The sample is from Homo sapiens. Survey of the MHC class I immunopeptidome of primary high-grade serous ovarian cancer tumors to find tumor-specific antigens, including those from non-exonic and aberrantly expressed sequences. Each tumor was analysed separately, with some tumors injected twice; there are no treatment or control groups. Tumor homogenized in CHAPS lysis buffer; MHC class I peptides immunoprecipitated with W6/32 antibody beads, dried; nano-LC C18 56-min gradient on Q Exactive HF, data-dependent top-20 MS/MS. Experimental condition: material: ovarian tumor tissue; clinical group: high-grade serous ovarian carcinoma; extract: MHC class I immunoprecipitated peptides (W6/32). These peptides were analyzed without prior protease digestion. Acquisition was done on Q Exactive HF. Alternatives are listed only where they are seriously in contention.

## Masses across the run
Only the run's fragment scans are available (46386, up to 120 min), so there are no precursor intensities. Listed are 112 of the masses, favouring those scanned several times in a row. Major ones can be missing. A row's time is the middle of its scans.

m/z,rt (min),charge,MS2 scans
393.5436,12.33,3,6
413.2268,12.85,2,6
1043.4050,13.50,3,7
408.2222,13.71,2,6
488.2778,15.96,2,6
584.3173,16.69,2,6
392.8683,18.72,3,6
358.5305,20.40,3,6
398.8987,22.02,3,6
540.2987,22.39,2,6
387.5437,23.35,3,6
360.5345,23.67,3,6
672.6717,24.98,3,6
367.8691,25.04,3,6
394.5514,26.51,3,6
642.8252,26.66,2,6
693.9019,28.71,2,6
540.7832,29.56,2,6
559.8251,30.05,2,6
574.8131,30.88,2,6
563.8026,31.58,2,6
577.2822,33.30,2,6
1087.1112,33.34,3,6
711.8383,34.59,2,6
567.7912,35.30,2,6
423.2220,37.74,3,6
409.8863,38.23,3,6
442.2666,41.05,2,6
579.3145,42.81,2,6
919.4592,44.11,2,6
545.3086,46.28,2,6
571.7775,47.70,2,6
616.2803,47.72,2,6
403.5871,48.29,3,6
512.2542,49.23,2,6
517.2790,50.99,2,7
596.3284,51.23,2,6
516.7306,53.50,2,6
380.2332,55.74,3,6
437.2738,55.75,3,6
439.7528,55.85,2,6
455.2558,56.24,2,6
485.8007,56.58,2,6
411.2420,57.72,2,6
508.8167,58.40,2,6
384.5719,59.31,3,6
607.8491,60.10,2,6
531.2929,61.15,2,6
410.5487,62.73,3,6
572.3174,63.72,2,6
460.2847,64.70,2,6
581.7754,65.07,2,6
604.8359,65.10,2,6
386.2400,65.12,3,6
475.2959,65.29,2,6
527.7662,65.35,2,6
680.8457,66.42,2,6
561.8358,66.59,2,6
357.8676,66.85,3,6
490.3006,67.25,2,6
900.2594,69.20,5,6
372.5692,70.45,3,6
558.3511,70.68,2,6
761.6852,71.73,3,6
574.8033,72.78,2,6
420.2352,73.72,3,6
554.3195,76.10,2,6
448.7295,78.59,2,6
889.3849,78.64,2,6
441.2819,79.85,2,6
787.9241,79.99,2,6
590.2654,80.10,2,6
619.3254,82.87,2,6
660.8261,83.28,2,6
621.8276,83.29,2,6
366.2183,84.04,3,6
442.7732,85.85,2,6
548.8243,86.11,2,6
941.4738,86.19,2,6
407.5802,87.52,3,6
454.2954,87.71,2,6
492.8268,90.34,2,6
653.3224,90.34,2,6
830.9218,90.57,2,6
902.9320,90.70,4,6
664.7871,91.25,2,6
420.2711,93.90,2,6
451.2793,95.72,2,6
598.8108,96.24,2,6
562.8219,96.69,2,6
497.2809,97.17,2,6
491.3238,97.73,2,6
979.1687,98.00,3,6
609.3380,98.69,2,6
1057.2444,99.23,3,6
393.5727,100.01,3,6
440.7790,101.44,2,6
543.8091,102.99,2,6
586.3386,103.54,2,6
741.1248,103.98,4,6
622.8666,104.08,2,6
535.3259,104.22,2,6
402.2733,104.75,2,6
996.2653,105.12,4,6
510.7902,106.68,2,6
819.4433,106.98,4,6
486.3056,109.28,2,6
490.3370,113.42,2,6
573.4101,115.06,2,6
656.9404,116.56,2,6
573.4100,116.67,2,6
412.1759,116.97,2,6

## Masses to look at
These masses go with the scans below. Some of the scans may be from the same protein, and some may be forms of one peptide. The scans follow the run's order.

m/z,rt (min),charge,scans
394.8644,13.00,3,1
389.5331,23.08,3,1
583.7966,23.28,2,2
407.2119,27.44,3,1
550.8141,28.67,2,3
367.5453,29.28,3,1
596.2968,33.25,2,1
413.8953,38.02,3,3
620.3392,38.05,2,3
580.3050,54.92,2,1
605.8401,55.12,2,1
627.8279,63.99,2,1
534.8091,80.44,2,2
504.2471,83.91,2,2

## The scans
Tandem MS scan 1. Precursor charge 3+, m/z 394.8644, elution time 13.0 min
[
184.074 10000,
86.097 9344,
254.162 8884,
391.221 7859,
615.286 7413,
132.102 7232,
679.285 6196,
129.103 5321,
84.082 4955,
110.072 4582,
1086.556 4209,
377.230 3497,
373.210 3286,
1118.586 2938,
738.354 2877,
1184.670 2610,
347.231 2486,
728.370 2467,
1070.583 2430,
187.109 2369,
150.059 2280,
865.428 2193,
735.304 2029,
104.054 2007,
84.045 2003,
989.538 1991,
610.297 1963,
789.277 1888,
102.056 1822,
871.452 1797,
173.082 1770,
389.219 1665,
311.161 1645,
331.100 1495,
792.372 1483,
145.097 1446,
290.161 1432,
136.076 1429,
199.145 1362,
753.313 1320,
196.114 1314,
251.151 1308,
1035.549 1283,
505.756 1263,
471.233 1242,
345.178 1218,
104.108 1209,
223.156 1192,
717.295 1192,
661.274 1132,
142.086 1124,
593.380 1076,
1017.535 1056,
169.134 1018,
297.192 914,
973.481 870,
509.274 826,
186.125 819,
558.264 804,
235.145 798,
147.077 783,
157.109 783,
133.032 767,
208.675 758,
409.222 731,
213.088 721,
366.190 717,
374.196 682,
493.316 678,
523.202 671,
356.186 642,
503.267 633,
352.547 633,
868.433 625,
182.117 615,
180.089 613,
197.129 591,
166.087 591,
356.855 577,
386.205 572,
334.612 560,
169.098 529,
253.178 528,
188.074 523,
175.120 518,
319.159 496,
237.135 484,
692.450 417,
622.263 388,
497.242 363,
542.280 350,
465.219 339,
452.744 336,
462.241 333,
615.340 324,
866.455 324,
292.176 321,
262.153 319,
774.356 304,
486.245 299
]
Possible peptides:
1) RPHLGGRNEM[+15.9949], probability 99%
From: Transcription factor AP-2 gamma (TFAP2C, Q92754)
Ions assigned: immonium E-H2O at 84.045, immonium L/I at 86.097, immonium E at 102.056, immonium M at 104.054, immonium H at 110.072, b3-H2O++ at 187.109, b3++ at 196.114, b2-NH3 at 237.135, b2 at 254.162, b3-H2O at 373.210, b3-NH3 at 374.196, b3 at 391.221, y8++ at 465.219, b9++ at 509.274, y5-CH4SO at 558.264, y6-CH4SO at 615.286, y5 at 622.263, y6-H2O at 661.274, y6 at 679.285, y7-CH4SO at 728.370, y7-H2O at 774.356, y7 at 792.372, y8-CH4SO at 865.428, a9 at 989.538, b9 at 1017.535

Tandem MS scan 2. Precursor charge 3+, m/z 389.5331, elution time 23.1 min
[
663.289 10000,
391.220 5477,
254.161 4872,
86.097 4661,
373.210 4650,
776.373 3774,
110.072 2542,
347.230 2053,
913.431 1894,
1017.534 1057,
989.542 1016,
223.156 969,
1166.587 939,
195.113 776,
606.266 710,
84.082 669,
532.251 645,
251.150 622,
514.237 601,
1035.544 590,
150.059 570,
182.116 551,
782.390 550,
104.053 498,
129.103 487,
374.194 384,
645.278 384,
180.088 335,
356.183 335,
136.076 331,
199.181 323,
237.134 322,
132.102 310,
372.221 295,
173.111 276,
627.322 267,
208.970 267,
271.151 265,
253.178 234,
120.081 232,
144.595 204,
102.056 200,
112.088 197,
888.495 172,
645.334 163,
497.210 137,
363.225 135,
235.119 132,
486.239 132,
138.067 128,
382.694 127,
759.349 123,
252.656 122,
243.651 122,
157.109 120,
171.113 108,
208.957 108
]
Relative to scan 1, this peptide measures about 15.99 Da lighter. Shared peaks include that scan's b2, b3 and b9. Shifted by that mass: scan 1's y5 to 606.266, y6 to 663.289, y7 to 776.373.
Possible peptides:
1) RPHLGGRNEM, probability 99%
From: Transcription factor AP-2 gamma (TFAP2C, Q92754)
Ions assigned: immonium L/I at 86.097, immonium E at 102.056, immonium M at 104.053, immonium H at 110.072, immonium R-NH3 at 112.088, y1 at 150.059, internal-LG at 171.113, internal-HL-CO at 223.156, internal-PH at 235.119, b2-NH3 at 237.134, b4-H2O++ at 243.651, internal-HL at 251.150, b4++ at 252.656, b2 at 254.161, internal-RN at 271.151, a3 at 363.225, b3-H2O at 373.210, b3-NH3 at 374.194, b3 at 391.220, y5 at 606.266, y6-H2O at 645.278, y6 at 663.289, y7-NH3 at 759.349, y7 at 776.373, b8 at 888.495, y8 at 913.431, a9 at 989.542, b9 at 1017.534, prec at 1166.587

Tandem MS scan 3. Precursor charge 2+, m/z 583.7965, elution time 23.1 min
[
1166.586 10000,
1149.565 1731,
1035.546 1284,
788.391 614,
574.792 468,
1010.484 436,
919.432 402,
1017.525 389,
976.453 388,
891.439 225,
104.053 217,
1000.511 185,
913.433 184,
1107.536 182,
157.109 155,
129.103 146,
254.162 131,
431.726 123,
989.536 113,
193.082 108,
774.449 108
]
Possible peptides:
1) RPHLGGRNEM, probability 90%
From: Transcription factor AP-2 gamma (TFAP2C, Q92754)
Ions assigned: immonium M at 104.053, b2 at 254.162, prec-H2O++ at 574.792, b7 at 774.449, y8 at 913.433, b9-NH3 at 1000.511, y9 at 1010.484, prec at 1166.586

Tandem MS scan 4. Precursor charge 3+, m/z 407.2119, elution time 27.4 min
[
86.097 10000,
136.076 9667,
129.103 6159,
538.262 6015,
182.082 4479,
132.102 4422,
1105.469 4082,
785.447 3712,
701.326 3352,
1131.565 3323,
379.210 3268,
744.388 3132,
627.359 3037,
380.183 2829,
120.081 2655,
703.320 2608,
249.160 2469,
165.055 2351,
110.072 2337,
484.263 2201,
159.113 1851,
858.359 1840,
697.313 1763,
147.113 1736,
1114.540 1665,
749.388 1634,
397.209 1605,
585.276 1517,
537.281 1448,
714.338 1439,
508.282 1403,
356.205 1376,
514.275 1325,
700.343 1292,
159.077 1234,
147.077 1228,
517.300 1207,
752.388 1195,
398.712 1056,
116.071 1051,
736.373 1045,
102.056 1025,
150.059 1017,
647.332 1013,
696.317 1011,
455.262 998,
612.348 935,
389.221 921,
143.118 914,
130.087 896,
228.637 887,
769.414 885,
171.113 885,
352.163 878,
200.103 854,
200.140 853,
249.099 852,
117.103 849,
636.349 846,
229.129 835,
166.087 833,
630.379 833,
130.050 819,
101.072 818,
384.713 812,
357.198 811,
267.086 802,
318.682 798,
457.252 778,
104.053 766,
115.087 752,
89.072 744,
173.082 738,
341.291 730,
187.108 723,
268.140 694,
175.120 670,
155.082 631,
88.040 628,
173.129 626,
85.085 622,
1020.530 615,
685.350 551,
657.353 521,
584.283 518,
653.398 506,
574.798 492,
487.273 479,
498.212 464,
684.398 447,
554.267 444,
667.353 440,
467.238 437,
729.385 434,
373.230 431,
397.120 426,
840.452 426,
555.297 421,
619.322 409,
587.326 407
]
Possible peptides:
1) AQRQPMKPTY, probability 99%
From: Enhancer of polycomb homolog 1 (EPC1, Q9H2F5)
Ions assigned: immonium Q at 101.072, immonium M at 104.053, immonium Y at 136.076, y1 at 182.082, b2 at 200.103, b3 at 356.205, y3 at 380.183, b4-NH3 at 467.238, b4 at 484.263, y4 at 508.282, y9++ at 574.798, y6 at 736.373, b7 at 840.452, y8 at 1020.530, y9-NH3 at 1131.565

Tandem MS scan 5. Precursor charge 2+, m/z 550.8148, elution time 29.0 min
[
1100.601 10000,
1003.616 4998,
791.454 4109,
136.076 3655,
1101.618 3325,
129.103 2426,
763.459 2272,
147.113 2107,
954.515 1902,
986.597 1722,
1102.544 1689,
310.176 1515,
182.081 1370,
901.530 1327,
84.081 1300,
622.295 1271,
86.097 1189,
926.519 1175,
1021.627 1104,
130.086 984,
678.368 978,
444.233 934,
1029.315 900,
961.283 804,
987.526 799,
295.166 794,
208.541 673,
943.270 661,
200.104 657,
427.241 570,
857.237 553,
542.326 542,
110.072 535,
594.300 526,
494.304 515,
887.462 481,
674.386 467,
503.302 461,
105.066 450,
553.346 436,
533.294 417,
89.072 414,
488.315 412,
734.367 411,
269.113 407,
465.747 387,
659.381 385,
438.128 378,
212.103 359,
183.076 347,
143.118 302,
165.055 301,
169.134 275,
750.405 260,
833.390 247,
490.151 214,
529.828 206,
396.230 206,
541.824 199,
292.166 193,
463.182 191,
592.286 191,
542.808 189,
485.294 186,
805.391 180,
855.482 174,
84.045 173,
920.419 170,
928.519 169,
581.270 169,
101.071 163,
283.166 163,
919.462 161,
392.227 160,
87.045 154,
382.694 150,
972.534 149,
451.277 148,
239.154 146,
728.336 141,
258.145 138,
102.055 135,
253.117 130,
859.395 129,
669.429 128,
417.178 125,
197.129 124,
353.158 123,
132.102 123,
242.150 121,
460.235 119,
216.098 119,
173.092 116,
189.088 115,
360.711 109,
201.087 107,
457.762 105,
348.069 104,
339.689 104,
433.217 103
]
Possible peptides:
1) AQARPPGIYK, probability 98%
From: mRNA-capping enzyme (RNGTT, O60942)
Ions assigned: immonium Q-NH3 at 84.045, immonium K-NH3 at 84.081, immonium L/I at 86.097, immonium Q at 101.071, y1-H2O at 129.103, y1-NH3 at 130.086, immonium Y at 136.076, y1 at 147.113, b2-NH3 at 183.076, b2 at 200.104, y2-H2O at 292.166, y2 at 310.176, b7++ at 339.689, b8++ at 396.230, b4 at 427.241, y6 at 674.386, b7 at 678.368, a8 at 763.459, b8 at 791.454, y8 at 901.530, a9 at 926.519, b9 at 954.515
Looks chimeric with: SQHEVFVEK (2+, m/z 551.78): b2 at 216.098, b3 at 353.158, b5 at 581.270, b6 at 728.336, y6 at 750.405, y7 at 887.462

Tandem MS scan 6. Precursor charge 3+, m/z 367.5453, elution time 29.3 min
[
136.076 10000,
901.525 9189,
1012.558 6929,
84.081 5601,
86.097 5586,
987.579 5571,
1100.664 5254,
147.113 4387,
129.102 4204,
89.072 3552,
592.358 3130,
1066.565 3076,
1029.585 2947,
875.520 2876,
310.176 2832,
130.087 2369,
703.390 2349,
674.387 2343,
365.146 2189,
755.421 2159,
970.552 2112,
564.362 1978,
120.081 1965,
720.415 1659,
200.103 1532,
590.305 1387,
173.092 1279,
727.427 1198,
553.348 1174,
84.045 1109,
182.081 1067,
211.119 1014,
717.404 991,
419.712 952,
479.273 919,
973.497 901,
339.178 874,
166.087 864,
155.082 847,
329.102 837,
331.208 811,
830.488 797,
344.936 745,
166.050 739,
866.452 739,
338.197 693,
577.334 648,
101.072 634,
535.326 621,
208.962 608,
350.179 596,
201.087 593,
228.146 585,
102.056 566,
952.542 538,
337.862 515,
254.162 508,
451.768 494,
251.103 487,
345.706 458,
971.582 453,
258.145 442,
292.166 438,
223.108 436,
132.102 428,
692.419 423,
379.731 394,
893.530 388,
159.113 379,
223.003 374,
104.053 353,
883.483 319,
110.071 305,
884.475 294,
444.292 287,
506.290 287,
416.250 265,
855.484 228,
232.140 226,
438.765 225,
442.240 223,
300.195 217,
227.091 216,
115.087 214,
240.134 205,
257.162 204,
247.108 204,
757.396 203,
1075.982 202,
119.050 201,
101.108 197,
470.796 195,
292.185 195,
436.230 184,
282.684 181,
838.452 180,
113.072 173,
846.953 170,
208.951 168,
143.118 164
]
Same neutral mass as scan 5, in a different charge state and at about the same time. Recurring here: that scan's b2, y1, y2, y6 and y8.
Possible peptides:
1) AQARPPGIYK, probability 99%
From: mRNA-capping enzyme (RNGTT, O60942)
Ions assigned: immonium Q-NH3 at 84.045, immonium K-NH3 at 84.081, immonium L/I at 86.097, immonium Q at 101.072, immonium K at 101.108, y1-H2O at 129.102, y1-NH3 at 130.087, immonium Y at 136.076, y1 at 147.113, b2 at 200.103, y2-H2O at 292.166, y2 at 310.176, y5 at 577.334, y6 at 674.387, y7 at 830.488, y8 at 901.525, y9-NH3 at 1012.558, y9 at 1029.585

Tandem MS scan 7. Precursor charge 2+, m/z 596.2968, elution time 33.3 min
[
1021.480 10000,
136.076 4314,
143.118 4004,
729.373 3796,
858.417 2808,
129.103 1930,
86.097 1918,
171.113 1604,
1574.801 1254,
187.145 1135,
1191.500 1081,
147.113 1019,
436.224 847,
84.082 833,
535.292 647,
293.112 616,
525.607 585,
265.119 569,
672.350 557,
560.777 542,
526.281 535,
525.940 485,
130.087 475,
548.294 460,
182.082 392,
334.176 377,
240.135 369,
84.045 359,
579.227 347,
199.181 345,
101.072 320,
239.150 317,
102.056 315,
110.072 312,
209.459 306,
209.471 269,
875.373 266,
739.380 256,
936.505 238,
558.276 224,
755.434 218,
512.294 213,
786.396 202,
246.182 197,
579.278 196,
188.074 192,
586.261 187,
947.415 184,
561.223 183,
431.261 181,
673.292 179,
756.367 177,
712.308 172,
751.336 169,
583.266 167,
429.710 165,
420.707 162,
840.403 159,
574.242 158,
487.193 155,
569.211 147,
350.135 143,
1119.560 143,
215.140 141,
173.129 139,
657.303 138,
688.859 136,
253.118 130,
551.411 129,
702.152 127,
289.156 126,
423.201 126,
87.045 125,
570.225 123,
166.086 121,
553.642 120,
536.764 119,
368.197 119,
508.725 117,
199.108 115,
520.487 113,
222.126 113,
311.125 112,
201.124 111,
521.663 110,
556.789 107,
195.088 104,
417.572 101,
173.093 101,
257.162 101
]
Possible peptides:
1) AVYEGHVSCVK, probability 99%
From: Myotrophin (MTPN, P58546)
Ions assigned: immonium E-H2O at 84.045, immonium K-NH3 at 84.082, immonium E at 102.056, immonium H at 110.072, y1-H2O at 129.103, y1-NH3 at 130.087, immonium Y at 136.076, a2 at 143.118, y1 at 147.113, b2 at 171.113, internal-GH at 195.088, y2 at 246.182, internal-YE-CO at 265.119, internal-YE at 293.112, b3 at 334.176, internal-YEG at 350.135, y8-H2O++ at 420.707, internal-EGHV at 423.201, y8++ at 429.710, y4 at 436.224, internal-YEGH at 487.193, y5 at 535.292, y10++ at 560.777, b6 at 657.303, y6 at 672.350, y7 at 729.373, b7 at 756.367, y8-H2O at 840.403, y8 at 858.417, y9 at 1021.480

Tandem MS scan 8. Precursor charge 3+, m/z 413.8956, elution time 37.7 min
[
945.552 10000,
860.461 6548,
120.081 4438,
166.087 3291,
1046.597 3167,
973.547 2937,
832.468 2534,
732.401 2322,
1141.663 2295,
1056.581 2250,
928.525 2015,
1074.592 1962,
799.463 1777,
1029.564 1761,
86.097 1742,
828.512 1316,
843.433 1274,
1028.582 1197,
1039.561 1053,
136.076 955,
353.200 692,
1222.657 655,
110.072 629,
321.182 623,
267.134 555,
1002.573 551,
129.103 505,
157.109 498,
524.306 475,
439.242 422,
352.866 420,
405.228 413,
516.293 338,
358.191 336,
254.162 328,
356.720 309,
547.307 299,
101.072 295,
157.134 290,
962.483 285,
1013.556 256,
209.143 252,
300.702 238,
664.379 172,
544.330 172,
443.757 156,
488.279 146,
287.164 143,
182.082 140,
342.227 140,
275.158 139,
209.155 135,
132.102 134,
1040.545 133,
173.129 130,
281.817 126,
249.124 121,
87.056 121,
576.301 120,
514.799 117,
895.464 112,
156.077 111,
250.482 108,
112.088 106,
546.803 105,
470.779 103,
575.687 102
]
Possible peptides:
1) RPANHRQLTF, probability 99%
From: 26S proteasome non-ATPase regulatory subunit 13 (PSMD13, Q9UNM6)
Ions assigned: immonium L/I at 86.097, immonium N at 87.056, immonium Q at 101.072, immonium H at 110.072, immonium R-NH3 at 112.088, immonium F at 120.081, y1 at 166.087, y2-H2O at 249.124, b2 at 254.162, y2 at 267.134, b6-NH3++ at 358.191, b4 at 439.242, b5 at 576.301, y5 at 664.379, b6 at 732.401, a7 at 832.468, b7-NH3 at 843.433, b7 at 860.461, a8 at 945.552, b8 at 973.547, a9 at 1046.597, b9-H2O at 1056.581, b9 at 1074.592

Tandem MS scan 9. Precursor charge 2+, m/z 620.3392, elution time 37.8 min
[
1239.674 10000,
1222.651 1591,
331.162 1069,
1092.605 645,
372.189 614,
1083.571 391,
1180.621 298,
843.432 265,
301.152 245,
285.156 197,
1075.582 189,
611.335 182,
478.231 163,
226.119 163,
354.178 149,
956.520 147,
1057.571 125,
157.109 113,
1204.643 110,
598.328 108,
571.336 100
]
Possible peptides:
1) RPANHRQLTF, probability 60%
From: 26S proteasome non-ATPase regulatory subunit 13 (PSMD13, Q9UNM6), if the peptide is right
Ions assigned: prec-H2O++ at 611.335, b7-NH3 at 843.432, b8-NH3 at 956.520, b9-NH3 at 1057.571, y9 at 1083.571, prec at 1239.674

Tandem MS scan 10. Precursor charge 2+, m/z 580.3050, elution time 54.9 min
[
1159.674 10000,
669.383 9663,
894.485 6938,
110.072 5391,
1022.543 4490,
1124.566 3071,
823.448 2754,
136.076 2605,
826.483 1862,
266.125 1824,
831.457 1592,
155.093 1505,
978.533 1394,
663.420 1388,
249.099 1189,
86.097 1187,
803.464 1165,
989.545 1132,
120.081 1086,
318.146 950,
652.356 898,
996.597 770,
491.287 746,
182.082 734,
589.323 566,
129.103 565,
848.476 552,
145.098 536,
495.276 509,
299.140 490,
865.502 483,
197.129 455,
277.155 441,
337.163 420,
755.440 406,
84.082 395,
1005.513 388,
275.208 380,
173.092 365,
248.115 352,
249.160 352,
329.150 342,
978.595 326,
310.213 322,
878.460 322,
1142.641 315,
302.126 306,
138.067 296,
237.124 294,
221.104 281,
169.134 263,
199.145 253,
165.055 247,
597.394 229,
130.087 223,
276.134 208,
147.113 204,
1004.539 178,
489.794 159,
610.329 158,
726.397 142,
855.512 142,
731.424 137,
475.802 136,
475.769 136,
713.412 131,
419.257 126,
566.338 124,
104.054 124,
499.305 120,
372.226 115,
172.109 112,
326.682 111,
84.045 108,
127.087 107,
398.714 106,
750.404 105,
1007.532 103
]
Possible peptides:
1) HQAPRQLFY, probability 99%
From: pre-mRNA 3' end processing protein WDR33 (WDR33, Q9C0J8)
Ions assigned: immonium Q-NH3 at 84.045, immonium L/I at 86.097, immonium H at 110.072, immonium F at 120.081, immonium Y at 136.076, y1 at 182.082, b2-H2O at 248.115, b2-NH3 at 249.099, b2 at 266.125, y2 at 329.150, b3 at 337.163, y5 at 726.397, a7 at 803.464, y6 at 823.448, b7 at 831.457, y7 at 894.485, b8 at 978.533, y8-NH3 at 1005.513, y8 at 1022.543

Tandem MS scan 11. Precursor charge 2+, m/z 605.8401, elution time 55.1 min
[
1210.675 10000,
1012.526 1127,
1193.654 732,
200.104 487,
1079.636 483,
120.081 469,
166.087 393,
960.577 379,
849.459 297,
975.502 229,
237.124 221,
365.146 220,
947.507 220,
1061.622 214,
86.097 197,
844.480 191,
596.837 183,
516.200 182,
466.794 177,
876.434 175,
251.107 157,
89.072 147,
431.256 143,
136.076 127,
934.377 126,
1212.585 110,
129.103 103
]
Possible peptides:
1) RPRGPSPLVTM, probability 90%
From: Serine/threonine-protein kinase SIK3 (SIK3, Q9Y2K2)
Ions assigned: immonium L/I at 86.097, y2 at 251.107, b8++ at 431.256, prec-H2O++ at 596.837, b8-NH3 at 844.480, b9 at 960.577, b10 at 1061.622, prec at 1210.675
Looks chimeric with: AQYAQRASVAF (2+, m/z 606.31): y1 at 166.087, b2 at 200.104, y2 at 237.124, y8 at 849.459, b8 at 876.434, b9 at 975.502, y9 at 1012.526

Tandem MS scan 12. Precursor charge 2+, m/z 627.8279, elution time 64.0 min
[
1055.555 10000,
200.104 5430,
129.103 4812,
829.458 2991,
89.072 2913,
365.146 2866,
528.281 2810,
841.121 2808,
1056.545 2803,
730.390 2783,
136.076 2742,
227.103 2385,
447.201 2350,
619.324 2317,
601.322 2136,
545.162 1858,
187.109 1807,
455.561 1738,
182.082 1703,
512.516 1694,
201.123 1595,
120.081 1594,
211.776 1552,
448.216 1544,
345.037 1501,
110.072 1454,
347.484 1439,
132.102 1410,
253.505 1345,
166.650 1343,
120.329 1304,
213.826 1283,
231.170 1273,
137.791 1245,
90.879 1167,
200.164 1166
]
Possible peptides:
1) AQPEVGLIHQY, probability 99%
From: Semaphorin-3F (SEMA3F, Q13275)
Ions assigned: immonium H at 110.072, immonium Y at 136.076, y1 at 182.082, b2 at 200.104, internal-PE at 227.103, y3 at 447.201, y9++ at 528.281, y6 at 730.390, y7 at 829.458, y9 at 1055.555, b10-NH3 at 1056.545

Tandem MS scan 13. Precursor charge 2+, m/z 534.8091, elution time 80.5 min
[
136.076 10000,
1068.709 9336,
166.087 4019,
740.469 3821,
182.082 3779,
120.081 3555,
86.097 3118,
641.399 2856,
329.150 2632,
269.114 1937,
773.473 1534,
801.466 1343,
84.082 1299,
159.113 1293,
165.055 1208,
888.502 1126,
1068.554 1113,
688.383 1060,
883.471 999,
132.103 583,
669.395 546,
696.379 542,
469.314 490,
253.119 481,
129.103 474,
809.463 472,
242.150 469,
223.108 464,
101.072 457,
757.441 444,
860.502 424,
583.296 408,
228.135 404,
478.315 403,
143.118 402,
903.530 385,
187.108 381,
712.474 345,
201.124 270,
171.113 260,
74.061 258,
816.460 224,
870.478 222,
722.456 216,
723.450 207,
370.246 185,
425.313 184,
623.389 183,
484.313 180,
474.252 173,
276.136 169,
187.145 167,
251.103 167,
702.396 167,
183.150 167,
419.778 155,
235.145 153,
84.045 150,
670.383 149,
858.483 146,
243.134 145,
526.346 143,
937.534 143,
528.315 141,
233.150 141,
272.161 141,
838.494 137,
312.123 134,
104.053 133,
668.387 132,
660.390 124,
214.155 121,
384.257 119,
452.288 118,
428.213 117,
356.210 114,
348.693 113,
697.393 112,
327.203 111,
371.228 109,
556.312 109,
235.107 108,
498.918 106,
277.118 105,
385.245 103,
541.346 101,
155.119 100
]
Possible peptides:
1) KQIVTAVYF, probability 99%
From: Serine/threonine-protein kinase SIK3 (SIK3, Q9Y2K2)
Ions assigned: immonium T at 74.061, immonium Q-NH3 at 84.045, immonium K-NH3 at 84.082, immonium L/I at 86.097, immonium Q at 101.072, immonium F at 120.081, immonium Y at 136.076, internal-AV-CO at 143.118, y1 at 166.087, internal-AV at 171.113, internal-VT at 201.124, internal-QI-CO at 214.155, internal-QI at 242.150, internal-VTA at 272.161, y2 at 329.150, b3 at 370.246, internal-VTAV at 371.228, internal-IVTA at 385.245, b4-NH3 at 452.288, b4 at 469.314, b6-H2O at 623.389, b6 at 641.399, a7 at 712.474, b7-H2O at 722.456, b7 at 740.469, b8 at 903.530
Looks chimeric with: SVMRLTISY (2+, m/z 535.29): y1 at 182.082, b2 at 187.108, y2 at 269.114, b4 at 474.252, b6 at 688.383, b7 at 801.466, y7 at 883.471, b8 at 888.502

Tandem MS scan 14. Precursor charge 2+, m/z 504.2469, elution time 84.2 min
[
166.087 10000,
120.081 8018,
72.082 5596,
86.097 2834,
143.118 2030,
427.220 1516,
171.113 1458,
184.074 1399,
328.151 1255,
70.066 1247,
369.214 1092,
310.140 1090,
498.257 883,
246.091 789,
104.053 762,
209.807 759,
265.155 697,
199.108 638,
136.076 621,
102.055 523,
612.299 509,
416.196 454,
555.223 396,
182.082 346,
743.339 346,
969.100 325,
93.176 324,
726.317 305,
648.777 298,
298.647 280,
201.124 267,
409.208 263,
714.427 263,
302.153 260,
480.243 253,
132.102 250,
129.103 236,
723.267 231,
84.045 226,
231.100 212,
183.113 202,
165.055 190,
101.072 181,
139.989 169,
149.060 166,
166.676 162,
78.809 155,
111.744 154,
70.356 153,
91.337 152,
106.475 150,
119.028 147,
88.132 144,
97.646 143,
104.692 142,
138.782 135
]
Possible peptides:
1) AVMNPTEVF, probability 99%
From: Transcription factor AP-2 gamma (TFAP2C, Q92754)
Ions assigned: immonium P at 70.066, immonium V at 72.082, immonium E-H2O at 84.045, immonium E at 102.055, immonium M at 104.053, immonium F at 120.081, a2 at 143.118, y1 at 166.087, b2 at 171.113, internal-PT at 199.108, internal-MN at 246.091, y2 at 265.155, b3 at 302.153, internal-PTE-H2O at 310.140, internal-PTE at 328.151, b4 at 416.196, internal-PTEV at 427.220, b7-NH3 at 726.317, b7 at 743.339

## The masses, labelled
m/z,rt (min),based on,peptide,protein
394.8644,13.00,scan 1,RPHLGGRNEM[+15.9949],TFAP2C
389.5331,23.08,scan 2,RPHLGGRNEM,TFAP2C
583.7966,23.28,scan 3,RPHLGGRNEM,TFAP2C
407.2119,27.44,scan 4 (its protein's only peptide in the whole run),AQRQPMKPTY,EPC1 (rests on one peptide)
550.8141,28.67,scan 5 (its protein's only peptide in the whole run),AQARPPGIYK,RNGTT (rests on one peptide)
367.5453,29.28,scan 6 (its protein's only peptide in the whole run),AQARPPGIYK,RNGTT (rests on one peptide)
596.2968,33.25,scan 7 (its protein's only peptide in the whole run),AVYEGHVSCVK,MTPN (rests on one peptide)
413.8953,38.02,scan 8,RPANHRQLTF,PSMD13
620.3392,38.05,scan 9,RPANHRQLTF (uncertain),"PSMD13, if the peptide is right"
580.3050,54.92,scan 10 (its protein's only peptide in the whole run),HQAPRQLFY,WDR33 (rests on one peptide)
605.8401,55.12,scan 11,RPRGPSPLVTM,SIK3
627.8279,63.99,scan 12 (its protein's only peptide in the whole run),AQPEVGLIHQY,SEMA3F (rests on one peptide)
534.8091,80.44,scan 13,KQIVTAVYF,SIK3
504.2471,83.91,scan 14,AVMNPTEVF,TFAP2C

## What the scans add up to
- Scans 1, 2, 3 and 14: 2 peptides of Transcription factor AP-2 gamma (TFAP2C, Q92754). These scans cover residues 216-224 and 336-345 of its 450 residues.
- Scans 11 and 13: 2 peptides of Serine/threonine-protein kinase SIK3 (SIK3, Q9Y2K2). These scans cover residues 170-178 and 567-577 of its 1321 residues.